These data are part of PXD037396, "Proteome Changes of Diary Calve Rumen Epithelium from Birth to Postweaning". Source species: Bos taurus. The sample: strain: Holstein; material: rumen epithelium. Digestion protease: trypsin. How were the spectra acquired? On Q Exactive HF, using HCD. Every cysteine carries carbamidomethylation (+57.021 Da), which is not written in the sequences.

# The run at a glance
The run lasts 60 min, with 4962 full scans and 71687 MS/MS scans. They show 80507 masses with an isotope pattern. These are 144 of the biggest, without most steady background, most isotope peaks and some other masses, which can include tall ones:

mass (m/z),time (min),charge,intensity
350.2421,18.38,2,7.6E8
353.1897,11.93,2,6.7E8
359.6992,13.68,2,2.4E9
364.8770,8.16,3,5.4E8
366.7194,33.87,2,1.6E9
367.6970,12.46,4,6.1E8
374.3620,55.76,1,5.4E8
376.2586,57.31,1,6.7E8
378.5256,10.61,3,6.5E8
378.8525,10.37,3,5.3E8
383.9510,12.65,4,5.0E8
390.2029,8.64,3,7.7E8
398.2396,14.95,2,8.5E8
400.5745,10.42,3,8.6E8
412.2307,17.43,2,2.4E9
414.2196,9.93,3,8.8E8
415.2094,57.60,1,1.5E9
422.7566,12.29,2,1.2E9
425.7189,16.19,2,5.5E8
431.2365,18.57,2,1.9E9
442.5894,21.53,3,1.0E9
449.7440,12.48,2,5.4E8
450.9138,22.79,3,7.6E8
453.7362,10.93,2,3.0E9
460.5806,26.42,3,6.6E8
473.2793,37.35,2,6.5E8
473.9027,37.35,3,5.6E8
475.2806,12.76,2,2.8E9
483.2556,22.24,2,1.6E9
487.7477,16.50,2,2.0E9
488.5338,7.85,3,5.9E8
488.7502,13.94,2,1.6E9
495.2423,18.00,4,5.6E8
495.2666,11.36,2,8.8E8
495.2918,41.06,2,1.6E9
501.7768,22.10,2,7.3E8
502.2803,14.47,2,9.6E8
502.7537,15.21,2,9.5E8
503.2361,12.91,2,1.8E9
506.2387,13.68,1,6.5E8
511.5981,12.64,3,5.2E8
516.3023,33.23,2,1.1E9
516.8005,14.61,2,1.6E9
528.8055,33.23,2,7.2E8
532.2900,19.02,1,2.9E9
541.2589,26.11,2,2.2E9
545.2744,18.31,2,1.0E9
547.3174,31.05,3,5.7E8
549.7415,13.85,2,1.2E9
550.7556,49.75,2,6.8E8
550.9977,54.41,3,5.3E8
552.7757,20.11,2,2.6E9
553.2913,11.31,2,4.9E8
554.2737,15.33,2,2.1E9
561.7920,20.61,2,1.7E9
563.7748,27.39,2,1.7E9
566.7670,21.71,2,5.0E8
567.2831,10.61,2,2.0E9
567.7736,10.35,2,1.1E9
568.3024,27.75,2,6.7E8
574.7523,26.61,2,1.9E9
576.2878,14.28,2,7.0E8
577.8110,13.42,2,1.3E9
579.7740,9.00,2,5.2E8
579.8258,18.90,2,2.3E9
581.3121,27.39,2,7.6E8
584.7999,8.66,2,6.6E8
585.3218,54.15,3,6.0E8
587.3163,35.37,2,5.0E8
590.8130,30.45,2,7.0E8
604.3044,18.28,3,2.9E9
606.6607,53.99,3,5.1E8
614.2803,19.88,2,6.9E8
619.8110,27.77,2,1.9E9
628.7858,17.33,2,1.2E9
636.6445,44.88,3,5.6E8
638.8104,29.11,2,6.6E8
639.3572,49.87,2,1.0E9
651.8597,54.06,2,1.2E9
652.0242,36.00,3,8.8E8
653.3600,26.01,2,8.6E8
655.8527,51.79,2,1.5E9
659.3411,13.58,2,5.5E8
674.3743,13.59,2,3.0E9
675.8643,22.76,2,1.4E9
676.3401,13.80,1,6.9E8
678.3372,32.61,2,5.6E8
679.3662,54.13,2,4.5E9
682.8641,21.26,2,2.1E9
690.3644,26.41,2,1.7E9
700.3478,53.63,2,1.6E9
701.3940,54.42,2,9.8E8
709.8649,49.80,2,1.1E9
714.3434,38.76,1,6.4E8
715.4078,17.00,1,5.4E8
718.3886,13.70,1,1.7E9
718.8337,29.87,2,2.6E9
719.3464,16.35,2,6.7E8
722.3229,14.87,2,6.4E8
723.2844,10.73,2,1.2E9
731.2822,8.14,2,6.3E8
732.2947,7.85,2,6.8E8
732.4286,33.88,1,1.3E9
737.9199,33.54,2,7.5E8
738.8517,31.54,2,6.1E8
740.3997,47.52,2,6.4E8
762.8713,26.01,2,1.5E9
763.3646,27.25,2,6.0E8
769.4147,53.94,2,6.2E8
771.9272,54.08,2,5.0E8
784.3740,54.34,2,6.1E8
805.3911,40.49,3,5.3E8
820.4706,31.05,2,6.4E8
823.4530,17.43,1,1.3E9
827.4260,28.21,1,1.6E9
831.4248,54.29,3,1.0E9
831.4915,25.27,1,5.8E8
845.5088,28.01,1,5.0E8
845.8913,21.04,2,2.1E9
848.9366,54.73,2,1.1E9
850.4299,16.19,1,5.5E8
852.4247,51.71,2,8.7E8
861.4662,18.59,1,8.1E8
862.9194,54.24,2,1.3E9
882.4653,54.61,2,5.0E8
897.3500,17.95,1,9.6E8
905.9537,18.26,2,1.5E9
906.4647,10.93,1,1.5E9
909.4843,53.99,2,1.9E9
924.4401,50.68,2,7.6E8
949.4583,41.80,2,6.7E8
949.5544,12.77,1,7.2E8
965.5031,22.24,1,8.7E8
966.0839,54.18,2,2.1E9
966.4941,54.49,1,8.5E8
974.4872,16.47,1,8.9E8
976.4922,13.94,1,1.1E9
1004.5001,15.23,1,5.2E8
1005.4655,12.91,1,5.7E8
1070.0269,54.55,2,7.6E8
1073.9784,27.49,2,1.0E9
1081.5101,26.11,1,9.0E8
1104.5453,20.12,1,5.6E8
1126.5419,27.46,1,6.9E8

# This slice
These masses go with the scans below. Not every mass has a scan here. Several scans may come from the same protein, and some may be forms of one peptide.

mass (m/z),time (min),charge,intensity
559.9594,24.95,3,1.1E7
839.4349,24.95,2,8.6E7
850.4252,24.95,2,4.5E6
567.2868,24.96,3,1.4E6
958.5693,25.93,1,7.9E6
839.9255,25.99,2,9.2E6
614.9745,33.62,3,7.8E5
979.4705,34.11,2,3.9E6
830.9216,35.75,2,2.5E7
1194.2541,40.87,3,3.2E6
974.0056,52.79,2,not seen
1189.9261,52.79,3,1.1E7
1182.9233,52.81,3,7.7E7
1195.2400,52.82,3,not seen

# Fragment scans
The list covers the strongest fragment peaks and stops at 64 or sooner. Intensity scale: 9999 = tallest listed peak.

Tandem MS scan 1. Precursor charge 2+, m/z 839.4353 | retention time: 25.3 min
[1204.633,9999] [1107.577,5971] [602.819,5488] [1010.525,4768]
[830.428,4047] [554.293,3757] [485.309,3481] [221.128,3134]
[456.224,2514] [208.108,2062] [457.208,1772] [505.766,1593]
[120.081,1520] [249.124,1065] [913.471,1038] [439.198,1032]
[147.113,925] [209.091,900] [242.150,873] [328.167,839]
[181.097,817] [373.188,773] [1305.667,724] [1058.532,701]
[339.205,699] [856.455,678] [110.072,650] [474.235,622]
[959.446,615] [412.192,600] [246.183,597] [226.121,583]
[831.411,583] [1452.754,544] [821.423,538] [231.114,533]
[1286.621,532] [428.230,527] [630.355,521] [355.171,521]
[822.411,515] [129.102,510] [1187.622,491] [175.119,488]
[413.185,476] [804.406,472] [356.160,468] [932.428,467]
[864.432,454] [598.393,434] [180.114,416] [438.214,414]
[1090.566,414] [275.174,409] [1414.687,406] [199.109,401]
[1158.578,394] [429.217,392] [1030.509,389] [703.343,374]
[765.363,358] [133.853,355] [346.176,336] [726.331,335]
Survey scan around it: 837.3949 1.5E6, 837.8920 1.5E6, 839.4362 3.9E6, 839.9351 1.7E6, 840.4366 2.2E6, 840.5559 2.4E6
Interpretation: QPFTPPPGPEQQQVK
Estimated probability: 0.99
Alternatives: none
Source protein: Uncharacterized protein (LOC783113, A0A3Q1LK53)
Ion assignments:
120.08,imm(F)
129.10,y1-H2O
147.11,y1
181.10,internal TP-H2O
199.11,internal TP
208.11,b2-H2O
209.09,b2-NH3
221.13,internal FT-CO
226.12,b2
231.11,internal FT-H2O
246.18,y2
249.12,internal FT
328.17,internal PFT-H2O
346.18,internal PFT
355.17,b3-H2O
356.16,b3-NH3
373.19,b3
456.22,b4-H2O
457.21,b4-NH3
474.24,b4
505.77,y9(2+)
554.29,y10(2+)
602.82,y11(2+)
630.36,y5
804.41,b8-H2O
822.41,b8
830.43,prec-H2O(2+)
856.46,y7
913.47,y8
1010.53,y9
1030.51,b10-H2O
1090.57,y10-NH3
1107.58,y10
1158.58,b11-H2O
1187.62,y11-NH3
1204.63,y11
1286.62,b12-H2O
1305.67,y12
1414.69,b13-H2O
1452.75,y13

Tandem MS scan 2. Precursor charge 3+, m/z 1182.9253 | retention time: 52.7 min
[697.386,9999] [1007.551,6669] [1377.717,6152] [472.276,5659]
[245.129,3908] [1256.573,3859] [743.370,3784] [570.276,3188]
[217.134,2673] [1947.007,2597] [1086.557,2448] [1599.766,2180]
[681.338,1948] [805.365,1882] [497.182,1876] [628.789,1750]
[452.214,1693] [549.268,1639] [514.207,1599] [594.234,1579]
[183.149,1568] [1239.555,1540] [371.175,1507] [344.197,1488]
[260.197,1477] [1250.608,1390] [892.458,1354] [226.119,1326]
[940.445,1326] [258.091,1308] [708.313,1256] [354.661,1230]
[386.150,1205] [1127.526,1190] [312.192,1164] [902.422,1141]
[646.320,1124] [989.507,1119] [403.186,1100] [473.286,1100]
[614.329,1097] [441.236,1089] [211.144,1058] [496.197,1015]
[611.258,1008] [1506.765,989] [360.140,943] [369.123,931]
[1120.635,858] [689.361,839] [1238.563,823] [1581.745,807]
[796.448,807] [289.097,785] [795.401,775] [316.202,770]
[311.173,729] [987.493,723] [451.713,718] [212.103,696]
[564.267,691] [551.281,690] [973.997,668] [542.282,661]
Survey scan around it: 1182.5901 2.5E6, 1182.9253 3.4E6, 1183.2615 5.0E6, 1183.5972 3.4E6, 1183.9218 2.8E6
Interpretation: QPCQPPPPPQEPFVPITEEPCLPNVPQPDIK with an M+1 precursor
Estimated probability: 0.99
Alternatives: none
Source protein: Uncharacterized protein (LOC783113, A0A3Q1LK53)
Ion assignments:
183.15,internal PI-CO
211.14,internal PI
212.10,internal PN
217.13,internal PF-CO
226.12,b2
245.13,internal PF
258.09,internal PC
260.20,y2
289.10,internal CQ
311.17,internal PNV
312.19,internal PIT
344.20,internal PFV
360.14,internal TEE
369.12,b3-NH3
371.18,internal PCL
386.15,b3
441.24,internal PITE
452.21,internal PPQE
472.28,y4
496.20,b4-H2O
497.18,b4-NH3
514.21,b4
549.27,internal PPPQE
551.28,internal PQPDI
570.28,internal PITEE
594.23,b5-NH3
611.26,b5
614.33,internal PPPPPQ
646.32,internal PPPPQE
681.34,internal PCLPNV
689.36,y12(2+)
697.39,y6
708.31,b6
796.45,y7
805.37,b7
902.42,b8
974.00,y17(2+)
1007.55,y9
1120.64,y10
1127.53,b10
1238.56,b11-H2O
1239.56,b11-NH3
1256.57,b11
1377.72,y12
1506.77,y13
1581.75,b14-H2O
1599.77,b14

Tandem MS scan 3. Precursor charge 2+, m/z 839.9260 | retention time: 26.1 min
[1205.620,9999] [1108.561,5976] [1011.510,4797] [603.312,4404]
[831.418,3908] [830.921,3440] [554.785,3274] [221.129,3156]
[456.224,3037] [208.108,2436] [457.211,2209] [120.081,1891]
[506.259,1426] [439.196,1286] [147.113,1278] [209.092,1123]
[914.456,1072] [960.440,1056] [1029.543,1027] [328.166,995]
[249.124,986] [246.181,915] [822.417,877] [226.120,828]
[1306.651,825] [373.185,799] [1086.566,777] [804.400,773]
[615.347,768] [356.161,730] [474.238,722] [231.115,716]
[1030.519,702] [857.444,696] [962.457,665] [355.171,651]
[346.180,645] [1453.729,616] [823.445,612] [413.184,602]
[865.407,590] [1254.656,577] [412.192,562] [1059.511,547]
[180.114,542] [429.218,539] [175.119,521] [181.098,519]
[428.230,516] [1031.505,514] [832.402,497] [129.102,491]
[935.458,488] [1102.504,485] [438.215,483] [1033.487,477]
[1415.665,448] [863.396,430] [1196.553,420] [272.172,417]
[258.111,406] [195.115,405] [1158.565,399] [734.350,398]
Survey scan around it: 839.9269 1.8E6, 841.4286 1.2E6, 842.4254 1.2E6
Interpretation: QPFTPPPGPEQQ[Deamidated]QVK
Estimated probability: 0.35
Alternatives: QPFTPPPGPEQQQ[Deamidated]VK [0.35]; QPFTPPPGPEQ[Deamidated]QQVK [0.30]
Positional isomers that this scan does not fully resolve.
Source protein: Uncharacterized protein (LOC783113, A0A3Q1LK53)
Ion assignments under the best match:
120.08,imm(F)
129.10,y1-H2O
147.11,y1
195.12,internal PP
208.11,b2-H2O
209.09,b2-NH3
221.13,internal FT-CO
226.12,b2
246.18,y2
249.12,internal FT
355.17,b3-H2O
356.16,b3-NH3
373.19,b3
429.22,y7(2+)
456.22,b4-H2O
457.21,b4-NH3
474.24,b4
506.26,y9(2+)
554.79,y10(2+)
603.31,y11(2+)
804.40,b8-H2O
822.42,b8
830.92,prec-H2O(2+)
831.42,prec-NH3(2+)
857.44,y7
914.46,y8
1011.51,y9
1108.56,y10
1158.57,b11-H2O
1205.62,y11
1306.65,y12
1415.67,b13-H2O
1453.73,y13

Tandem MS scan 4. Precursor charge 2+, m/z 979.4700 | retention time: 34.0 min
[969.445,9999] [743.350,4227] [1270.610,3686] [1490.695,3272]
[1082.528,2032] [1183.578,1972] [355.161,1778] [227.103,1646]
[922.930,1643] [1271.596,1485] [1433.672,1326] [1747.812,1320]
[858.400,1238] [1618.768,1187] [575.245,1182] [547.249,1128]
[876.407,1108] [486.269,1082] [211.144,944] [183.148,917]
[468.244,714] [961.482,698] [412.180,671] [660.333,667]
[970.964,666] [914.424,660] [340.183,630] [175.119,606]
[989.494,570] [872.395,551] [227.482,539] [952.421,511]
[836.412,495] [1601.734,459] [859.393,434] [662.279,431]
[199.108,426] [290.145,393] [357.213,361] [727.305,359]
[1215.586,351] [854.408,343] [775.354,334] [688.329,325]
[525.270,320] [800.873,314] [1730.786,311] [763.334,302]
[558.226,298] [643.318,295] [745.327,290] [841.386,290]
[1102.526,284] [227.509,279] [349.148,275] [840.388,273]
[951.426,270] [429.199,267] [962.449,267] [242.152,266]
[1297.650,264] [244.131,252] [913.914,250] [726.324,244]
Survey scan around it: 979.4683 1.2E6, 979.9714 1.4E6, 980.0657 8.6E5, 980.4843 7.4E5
Interpretation: IPEQGYSTLPEPCPVRD
Estimated probability: 0.99
Alternatives: none
Source protein: Uncharacterized protein (LOC783113, A0A3Q1LK53)
Ion assignments:
183.15,a2
199.11,internal PE-CO
211.14,b2
227.10,internal PE
290.15,y2
340.18,b3
349.15,internal QGY
355.16,internal PEQ
412.18,internal PEQG
468.24,b4
486.27,y4
525.27,b5
575.25,internal PEQGY
660.33,a6
662.28,internal PEQGYS
688.33,b6
726.32,y6-NH3
743.35,y6
775.35,b7
800.87,y14-H2O(2+)
858.40,b8-H2O
859.39,b8-NH3
872.40,y7
876.41,b8
913.91,y16-H2O(2+)
914.42,y16-NH3(2+)
922.93,y16(2+)
951.43,y8-H2O
952.42,y8-NH3
969.45,y8
970.96,prec-NH3(2+)
989.49,b9
1082.53,y9
1183.58,y10
1215.59,b11
1270.61,y11
1433.67,y12
1490.70,y13
1601.73,y14-NH3
1618.77,y14
1730.79,y15-NH3
1747.81,y15

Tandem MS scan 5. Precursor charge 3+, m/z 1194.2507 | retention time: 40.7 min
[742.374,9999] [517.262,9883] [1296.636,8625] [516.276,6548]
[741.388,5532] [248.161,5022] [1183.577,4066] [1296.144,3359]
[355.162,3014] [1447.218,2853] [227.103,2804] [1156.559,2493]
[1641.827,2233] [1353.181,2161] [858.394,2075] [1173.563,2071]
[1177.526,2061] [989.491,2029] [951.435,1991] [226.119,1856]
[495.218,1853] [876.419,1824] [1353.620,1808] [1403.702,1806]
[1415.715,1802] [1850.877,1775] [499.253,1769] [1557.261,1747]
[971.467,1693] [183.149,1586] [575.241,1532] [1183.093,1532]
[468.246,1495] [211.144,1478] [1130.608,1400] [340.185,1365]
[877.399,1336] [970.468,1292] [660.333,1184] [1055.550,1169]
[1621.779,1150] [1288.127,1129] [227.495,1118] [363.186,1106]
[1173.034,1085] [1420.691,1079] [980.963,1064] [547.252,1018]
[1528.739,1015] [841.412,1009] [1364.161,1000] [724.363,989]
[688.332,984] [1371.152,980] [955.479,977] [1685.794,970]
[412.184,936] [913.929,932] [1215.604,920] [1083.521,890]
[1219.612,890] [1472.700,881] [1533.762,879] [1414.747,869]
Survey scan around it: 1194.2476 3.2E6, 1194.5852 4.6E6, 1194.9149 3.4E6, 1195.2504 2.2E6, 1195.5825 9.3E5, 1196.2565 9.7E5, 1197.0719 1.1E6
Compared with scan 4, this peptide measures about 1622.80 Da heavier. Shared peaks include scan 4's b2, b3, b4, b6, b8, b9 and b11.
Interpretation: IPEQGYSTLPEPCPVRDPEPVYTNVPQPGN[Deamidated]TK
Estimated probability: 0.90
Alternatives: IPEQGYSTLPEPCPVRDPEPVYTN[Deamidated]VPQPGNTK [0.05]
Positional isomers that this scan does not fully resolve.
Source protein: Uncharacterized protein (LOC783113, A0A3Q1LK53)
Ion assignments under the best match:
183.15,a2
211.14,b2
226.12,internal PQ
227.10,internal PE
248.16,y2
340.19,b3
355.16,internal PEQ
363.19,y3
412.18,internal PEQG
468.25,b4
495.22,internal PQPGN[Deamidated]
499.25,y5-H2O
517.26,y5
660.33,a6
688.33,b6
724.36,y7-H2O
742.37,y7
858.39,b8-H2O
876.42,b8
955.48,y9
970.47,b17(2+)
971.47,b9-H2O
989.49,b9
1083.52,b19(2+)
1156.56,y31(3+)
1183.58,y21(2+)
1215.60,b11
1219.61,y11
1288.13,y23-NH3(2+)
1296.64,y23(2+)
1353.18,y24(2+)
1403.70,y25(2+)
1415.72,y13
1447.22,y26(2+)
1472.70,b13
1528.74,y27(2+)
1557.26,y28(2+)
1641.83,y15
1685.79,y30(2+)

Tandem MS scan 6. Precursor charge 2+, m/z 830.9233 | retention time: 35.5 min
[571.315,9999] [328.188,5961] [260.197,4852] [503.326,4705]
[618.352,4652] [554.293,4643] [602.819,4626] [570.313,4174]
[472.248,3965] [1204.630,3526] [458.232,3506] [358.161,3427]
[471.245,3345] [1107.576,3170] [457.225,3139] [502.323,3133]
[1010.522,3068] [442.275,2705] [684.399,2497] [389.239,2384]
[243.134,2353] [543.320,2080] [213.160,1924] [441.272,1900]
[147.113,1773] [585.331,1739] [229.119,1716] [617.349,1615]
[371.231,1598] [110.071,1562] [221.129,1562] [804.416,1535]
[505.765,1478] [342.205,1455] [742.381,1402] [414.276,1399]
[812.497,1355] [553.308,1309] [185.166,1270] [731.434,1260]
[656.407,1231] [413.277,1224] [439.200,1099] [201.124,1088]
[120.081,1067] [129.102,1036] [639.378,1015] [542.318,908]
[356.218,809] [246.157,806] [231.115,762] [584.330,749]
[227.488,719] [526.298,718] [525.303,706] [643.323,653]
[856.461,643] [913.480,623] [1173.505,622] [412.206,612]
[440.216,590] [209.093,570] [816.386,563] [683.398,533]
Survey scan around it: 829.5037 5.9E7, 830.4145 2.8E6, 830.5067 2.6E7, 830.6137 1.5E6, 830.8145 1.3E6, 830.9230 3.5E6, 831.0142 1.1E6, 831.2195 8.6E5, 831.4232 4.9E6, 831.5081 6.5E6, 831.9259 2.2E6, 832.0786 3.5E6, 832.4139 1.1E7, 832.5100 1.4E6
Relative to scan 1, the neutral mass is about 17.02 Da lighter. Shared peaks include scan 1's y7, y8, y9, y9(2+), y10, y10(2+), y11 and y11(2+). Shifted by that mass: that scan's b2 to 209.09.
Interpretation: [Gln->pyro-Glu]-QPFTPPPGPEQQQVK
Estimated probability: 0.99
Alternatives: none
Source protein: Uncharacterized protein (LOC783113, A0A3Q1LK53)
Ion assignments:
120.08,imm(F)
129.10,y1-H2O
147.11,y1
209.09,b2
439.20,b4-H2O
505.77,y9(2+)
554.29,y10(2+)
602.82,y11(2+)
742.38,y6-NH3
856.46,y7
913.48,y8
1010.52,y9
1107.58,y10
1204.63,y11

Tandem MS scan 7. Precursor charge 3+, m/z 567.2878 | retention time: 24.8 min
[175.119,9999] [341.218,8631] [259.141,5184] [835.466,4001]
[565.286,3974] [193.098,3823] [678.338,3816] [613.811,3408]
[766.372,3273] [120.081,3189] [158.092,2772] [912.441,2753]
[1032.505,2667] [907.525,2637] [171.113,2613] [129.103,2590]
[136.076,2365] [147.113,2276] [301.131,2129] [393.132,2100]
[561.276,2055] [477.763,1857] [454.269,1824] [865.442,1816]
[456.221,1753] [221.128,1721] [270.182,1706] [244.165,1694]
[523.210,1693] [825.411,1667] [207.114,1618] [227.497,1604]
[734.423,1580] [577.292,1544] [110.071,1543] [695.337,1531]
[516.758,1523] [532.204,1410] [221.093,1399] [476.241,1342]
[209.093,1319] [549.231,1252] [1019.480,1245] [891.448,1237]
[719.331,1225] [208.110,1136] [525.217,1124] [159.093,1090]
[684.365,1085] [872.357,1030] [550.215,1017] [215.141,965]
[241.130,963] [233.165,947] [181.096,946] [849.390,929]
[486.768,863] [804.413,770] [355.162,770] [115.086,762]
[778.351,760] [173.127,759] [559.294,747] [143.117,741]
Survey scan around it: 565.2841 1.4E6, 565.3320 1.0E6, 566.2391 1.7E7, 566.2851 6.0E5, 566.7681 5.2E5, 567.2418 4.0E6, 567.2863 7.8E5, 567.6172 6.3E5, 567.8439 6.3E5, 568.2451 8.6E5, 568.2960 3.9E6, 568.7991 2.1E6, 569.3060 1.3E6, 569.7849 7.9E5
Interpretation: QPFTPPPGPEQQQVK with a sodium ion in place of a proton (+21.982 Da); the site is not settled
Estimated probability: 0.40
Alternatives: none
Source protein: Uncharacterized protein (LOC783113, A0A3Q1LK53), if the peptide is right
Ion assignments:
120.08,imm(F)
129.10,y1-H2O
147.11,y1
208.11,b2-H2O
209.09,b2-NH3
456.22,b4-H2O
516.76,y9(2+)
561.28,prec-H2O(3+)
565.29,y10(2+)
613.81,y11(2+)
804.41,b8-H2O
1032.51,y9

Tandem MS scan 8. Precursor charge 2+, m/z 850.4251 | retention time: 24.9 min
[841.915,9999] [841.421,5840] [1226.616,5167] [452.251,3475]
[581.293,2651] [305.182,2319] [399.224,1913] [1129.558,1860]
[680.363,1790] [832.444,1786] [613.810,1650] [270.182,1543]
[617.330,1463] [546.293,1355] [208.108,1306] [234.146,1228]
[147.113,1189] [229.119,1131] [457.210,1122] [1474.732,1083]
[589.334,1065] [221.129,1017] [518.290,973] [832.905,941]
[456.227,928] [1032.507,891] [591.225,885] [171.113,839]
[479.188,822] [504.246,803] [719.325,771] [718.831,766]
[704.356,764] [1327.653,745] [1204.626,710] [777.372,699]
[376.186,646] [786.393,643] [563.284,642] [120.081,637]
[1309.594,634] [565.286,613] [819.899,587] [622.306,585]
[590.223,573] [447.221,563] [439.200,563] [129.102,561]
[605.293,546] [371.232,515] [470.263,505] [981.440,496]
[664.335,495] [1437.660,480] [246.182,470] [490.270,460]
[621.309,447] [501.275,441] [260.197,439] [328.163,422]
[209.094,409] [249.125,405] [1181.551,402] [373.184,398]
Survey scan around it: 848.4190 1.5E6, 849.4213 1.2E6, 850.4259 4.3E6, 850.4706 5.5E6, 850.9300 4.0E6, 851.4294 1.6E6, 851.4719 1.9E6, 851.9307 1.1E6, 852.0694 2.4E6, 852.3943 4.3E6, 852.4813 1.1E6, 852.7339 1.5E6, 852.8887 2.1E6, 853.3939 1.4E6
Relative to scan 1, this peptide measures about 21.98 Da heavier. The peaks in common include that scan's b3, y1 and y2. Moved by the same mass, divided by the ion's charge: scan 1's y9 to 1032.51, y10 to 1129.56, y10(2+) to 565.29, y11 to 1226.62, y11(2+) to 613.81.
Interpretation: QPFTPPPGPEQQQVK with a sodium ion in place of a proton (+21.982 Da) (unlocalised)
Estimated probability: 0.90
Alternatives: none
Source protein: Uncharacterized protein (LOC783113, A0A3Q1LK53)
Ion assignments:
120.08,imm(F)
129.10,y1-H2O
147.11,y1
208.11,b2-H2O
209.09,b2-NH3
221.13,internal FT-CO
246.18,y2
249.13,internal FT
373.18,b3
456.23,b4-H2O
457.21,b4-NH3
565.29,y10(2+)
605.29,y11-NH3(2+)
613.81,y11(2+)
664.34,y12(2+)
786.39,y14(2+)
841.42,prec-H2O(2+)
841.92,prec-NH3(2+)
1032.51,y9
1129.56,y10
1226.62,y11
1309.59,b12-NH3
1327.65,y12
1474.73,y13

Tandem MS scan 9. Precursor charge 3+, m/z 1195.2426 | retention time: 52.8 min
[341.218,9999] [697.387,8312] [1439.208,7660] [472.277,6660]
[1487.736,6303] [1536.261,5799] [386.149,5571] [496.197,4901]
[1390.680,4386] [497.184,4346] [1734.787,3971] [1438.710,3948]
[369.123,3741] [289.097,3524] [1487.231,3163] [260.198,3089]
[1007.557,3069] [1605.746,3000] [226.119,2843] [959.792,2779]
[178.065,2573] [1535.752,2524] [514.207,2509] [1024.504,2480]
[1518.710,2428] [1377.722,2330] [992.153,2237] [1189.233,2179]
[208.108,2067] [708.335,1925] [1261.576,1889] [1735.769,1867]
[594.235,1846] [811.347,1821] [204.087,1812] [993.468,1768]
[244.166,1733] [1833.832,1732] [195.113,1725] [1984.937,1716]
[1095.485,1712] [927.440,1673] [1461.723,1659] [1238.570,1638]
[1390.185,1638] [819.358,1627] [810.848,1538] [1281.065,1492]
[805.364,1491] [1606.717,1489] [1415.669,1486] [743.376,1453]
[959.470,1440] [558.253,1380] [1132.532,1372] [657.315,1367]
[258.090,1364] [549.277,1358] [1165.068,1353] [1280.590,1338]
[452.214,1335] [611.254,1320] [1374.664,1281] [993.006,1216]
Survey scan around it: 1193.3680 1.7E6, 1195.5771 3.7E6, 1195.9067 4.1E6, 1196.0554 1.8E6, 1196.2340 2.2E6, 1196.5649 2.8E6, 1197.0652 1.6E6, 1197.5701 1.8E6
Interpretation: QPCQPPPPPQEPFVPITEEPCLPNVPQPDIK plus a potassium ion in place of a proton (+37.956 Da), site not determined
Estimated probability: 0.40
Alternatives: none
Source protein: Uncharacterized protein (LOC783113, A0A3Q1LK53), if the peptide is right
Ion assignments:
195.11,internal PP
208.11,b2-H2O
226.12,b2
258.09,internal PC
260.20,y2
289.10,internal CQ
369.12,b3-NH3
386.15,b3
472.28,y4
496.20,b4-H2O
497.18,b4-NH3
514.21,b4
594.24,b5-NH3
611.25,b5
697.39,y6
805.36,b7
1007.56,y9
1189.23,prec-H2O(3+)
1377.72,y12
1390.19,y24(2+)
1390.68,y24(2+) iso1
1438.71,y25(2+)
1439.21,y25(2+) iso1
1487.23,y26(2+)
1487.74,y26(2+) iso1
1535.75,y27(2+)
1536.26,y27(2+) iso1
1734.79,b15

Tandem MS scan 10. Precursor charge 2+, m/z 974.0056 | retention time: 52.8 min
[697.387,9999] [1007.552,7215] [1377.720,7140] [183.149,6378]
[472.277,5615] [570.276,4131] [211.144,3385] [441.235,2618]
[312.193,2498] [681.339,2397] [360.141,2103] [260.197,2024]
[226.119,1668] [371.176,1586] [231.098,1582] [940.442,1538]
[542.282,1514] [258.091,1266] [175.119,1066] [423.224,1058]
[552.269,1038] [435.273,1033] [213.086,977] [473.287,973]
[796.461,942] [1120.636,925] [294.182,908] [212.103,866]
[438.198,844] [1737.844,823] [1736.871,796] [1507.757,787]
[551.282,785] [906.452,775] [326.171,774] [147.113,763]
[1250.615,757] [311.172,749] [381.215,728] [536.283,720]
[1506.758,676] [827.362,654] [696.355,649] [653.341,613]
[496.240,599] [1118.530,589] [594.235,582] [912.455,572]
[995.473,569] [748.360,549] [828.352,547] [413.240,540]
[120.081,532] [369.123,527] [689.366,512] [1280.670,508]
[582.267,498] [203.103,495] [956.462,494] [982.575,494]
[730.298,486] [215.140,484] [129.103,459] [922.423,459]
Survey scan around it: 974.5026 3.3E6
Interpretation: PITEEPCLPNVPQPDIK
Estimated probability: 0.99
Alternatives: none
Source protein: Uncharacterized protein (LOC783113, A0A3Q1LK53)
Ion assignments:
129.10,y1-H2O
147.11,y1
183.15,a2
203.10,internal TE-CO
211.14,b2
212.10,internal PN
213.09,internal PD
215.14,internal IT
226.12,internal PQ
231.10,internal TE
258.09,internal PC
260.20,y2
294.18,b3-H2O
311.17,internal PNV
312.19,b3
326.17,internal PDI
360.14,internal TEE
371.18,internal PCL
413.24,a4
423.22,b4-H2O
438.20,internal PQPD
441.24,b4
472.28,y4
536.28,internal PNVPQ
542.28,a5
551.28,internal PQPDI
552.27,b5-H2O
570.28,b5
582.27,internal PCLPN
681.34,internal PCLPNV
689.37,y12(2+)
697.39,y6
796.46,y7
827.36,b7
912.46,a8
940.44,b8
1007.55,y9
1120.64,y10
1250.62,b11
1280.67,y11
1377.72,y12
1506.76,y13
1507.76,y13 iso1
1736.87,y15

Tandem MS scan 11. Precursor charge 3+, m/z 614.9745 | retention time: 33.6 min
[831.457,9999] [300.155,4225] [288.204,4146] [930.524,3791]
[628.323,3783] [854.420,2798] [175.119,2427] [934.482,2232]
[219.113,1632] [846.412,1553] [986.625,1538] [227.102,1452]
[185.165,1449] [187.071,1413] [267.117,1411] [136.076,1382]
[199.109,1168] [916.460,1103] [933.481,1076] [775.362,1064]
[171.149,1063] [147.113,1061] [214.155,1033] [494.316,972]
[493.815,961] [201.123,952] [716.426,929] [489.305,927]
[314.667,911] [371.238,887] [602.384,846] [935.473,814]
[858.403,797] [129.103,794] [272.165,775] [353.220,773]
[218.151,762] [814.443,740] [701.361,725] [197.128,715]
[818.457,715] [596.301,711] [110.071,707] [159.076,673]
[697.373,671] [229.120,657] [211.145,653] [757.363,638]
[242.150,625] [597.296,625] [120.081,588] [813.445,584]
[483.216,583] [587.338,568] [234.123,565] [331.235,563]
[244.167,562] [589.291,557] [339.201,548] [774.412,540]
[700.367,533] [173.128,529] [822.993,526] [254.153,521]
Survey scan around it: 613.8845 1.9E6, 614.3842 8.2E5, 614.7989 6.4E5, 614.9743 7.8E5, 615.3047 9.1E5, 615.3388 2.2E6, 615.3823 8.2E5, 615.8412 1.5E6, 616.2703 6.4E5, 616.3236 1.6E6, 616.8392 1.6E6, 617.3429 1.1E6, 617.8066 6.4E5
Compared with scan 4, the neutral mass is about 115.02 Da lighter. Shared peaks include that scan's b2 and b7. Shifted by that mass: that scan's y2 to 175.12 (y1 here), y4 to 371.24 (y3 here), y6 to 628.32 (y5 here), y7 to 757.36 (y6 here), y8 to 854.42 (y7 here).
Interpretation: IPEQGYSTLPEPCPVR
Estimated probability: 0.90
Alternatives: none
Source protein: Uncharacterized protein (LOC783113, A0A3Q1LK53)
Ion assignments:
136.08,imm(Y)
175.12,y1
211.15,b2
314.67,y5(2+)
371.24,y3
628.32,y5
757.36,y6
775.36,b7
854.42,y7
858.40,b8-H2O

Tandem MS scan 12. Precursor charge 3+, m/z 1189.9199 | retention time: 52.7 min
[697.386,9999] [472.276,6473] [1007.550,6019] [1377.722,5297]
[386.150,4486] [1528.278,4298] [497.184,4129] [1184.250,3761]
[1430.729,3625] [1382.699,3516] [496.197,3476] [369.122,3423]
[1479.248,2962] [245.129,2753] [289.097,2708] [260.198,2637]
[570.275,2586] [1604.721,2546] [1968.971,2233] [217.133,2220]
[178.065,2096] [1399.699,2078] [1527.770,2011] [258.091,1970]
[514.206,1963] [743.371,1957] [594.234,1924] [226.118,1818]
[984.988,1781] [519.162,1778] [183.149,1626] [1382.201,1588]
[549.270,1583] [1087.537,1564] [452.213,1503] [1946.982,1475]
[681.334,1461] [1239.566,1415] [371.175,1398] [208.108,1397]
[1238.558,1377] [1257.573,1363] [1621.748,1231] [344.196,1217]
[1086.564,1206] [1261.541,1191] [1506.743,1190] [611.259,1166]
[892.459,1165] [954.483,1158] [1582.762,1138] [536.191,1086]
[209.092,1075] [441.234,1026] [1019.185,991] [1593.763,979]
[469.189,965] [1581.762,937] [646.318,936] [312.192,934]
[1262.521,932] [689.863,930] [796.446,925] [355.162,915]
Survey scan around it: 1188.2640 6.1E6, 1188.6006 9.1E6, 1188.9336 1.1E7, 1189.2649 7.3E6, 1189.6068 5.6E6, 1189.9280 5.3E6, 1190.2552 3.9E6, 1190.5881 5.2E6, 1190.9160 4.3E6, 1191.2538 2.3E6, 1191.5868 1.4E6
Interpretation: QPCQPPPPPQEPFVPITEEPCLPNVPQPDIK and a sodium ion in place of a proton (+21.982 Da), position not fixed by the fragments
Estimated probability: 0.40
Alternatives: none
Source protein: Uncharacterized protein (LOC783113, A0A3Q1LK53), if the peptide is right
Ion assignments:
208.11,b2-H2O
209.09,b2-NH3
217.13,internal PF-CO
226.12,b2
245.13,internal PF
258.09,internal PC
260.20,y2
289.10,internal CQ
312.19,internal PIT
344.20,internal PFV
355.16,internal PQE
369.12,b3-NH3
371.18,internal PCL
386.15,b3
452.21,internal PPQE
472.28,y4
496.20,b4-H2O
497.18,b4-NH3
514.21,b4
549.27,internal PPPQE
594.23,b5-NH3
611.26,b5
646.32,internal PPPPQE
681.33,internal PCLPNV
697.39,y6
796.45,y7
984.99,y17(2+)
1007.55,y9
1184.25,prec-NH3(3+)
1238.56,b11-H2O
1239.57,b11-H2O iso1
1377.72,y12
1382.20,y24(2+)
1382.70,y24(2+) iso1
1430.73,y25(2+)
1479.25,y26(2+)
1506.74,y13
1527.77,y27(2+)
1528.28,y27(2+) iso1
1581.76,b14-H2O
1582.76,b14-H2O iso1
1968.97,y17

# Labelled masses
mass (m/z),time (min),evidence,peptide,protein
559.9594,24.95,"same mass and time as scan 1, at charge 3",QPFTPPPGPEQQQVK,Uncharacterized protein (A0A3Q1LK53)
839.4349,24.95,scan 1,QPFTPPPGPEQQQVK,Uncharacterized protein (A0A3Q1LK53)
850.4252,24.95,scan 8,QPFTPPPGPEQQQVK with a sodium ion in place of a proton (+21.982 Da) (unlocalised),Uncharacterized protein (A0A3Q1LK53)
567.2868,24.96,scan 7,"QPFTPPPGPEQQQVK and a sodium ion in place of a proton (+21.982 Da), position not fixed by the fragments (only a guess)","Uncharacterized protein (A0A3Q1LK53), if the peptide is right"
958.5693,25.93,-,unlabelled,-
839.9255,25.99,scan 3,QPFTPPPGPEQQ[Deamidated]QVK (site uncertain),Uncharacterized protein (A0A3Q1LK53)
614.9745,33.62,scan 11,IPEQGYSTLPEPCPVR,Uncharacterized protein (A0A3Q1LK53)
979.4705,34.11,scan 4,IPEQGYSTLPEPCPVRD,Uncharacterized protein (A0A3Q1LK53)
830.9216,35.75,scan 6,[Gln->pyro-Glu]-QPFTPPPGPEQQQVK,Uncharacterized protein (A0A3Q1LK53)
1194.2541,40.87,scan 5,IPEQGYSTLPEPCPVRDPEPVYTNVPQPGN[Deamidated]TK (site uncertain),Uncharacterized protein (A0A3Q1LK53)
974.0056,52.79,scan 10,PITEEPCLPNVPQPDIK,Uncharacterized protein (A0A3Q1LK53)
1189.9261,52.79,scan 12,QPCQPPPPPQEPFVPITEEPCLPNVPQPDIK with a sodium ion in place of a proton (+21.982 Da) (unlocalised) (only a guess),"Uncharacterized protein (A0A3Q1LK53), if the peptide is right"
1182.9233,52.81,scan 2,QPCQPPPPPQEPFVPITEEPCLPNVPQPDIK with an M+1 precursor,Uncharacterized protein (A0A3Q1LK53)
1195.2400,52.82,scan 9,QPCQPPPPPQEPFVPITEEPCLPNVPQPDIK with a potassium ion in place of a proton (+37.956 Da) (unlocalised) (only a guess),"Uncharacterized protein (A0A3Q1LK53), if the peptide is right"

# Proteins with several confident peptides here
- Scans 1, 2, 3, 4, 5, 6, 8, 10 and 11: 6 peptides of Uncharacterized protein (LOC783113, A0A3Q1LK53). These scans cover residues 8-85 of its 106 residues. Scans 7, 9 and 12 may belong here too.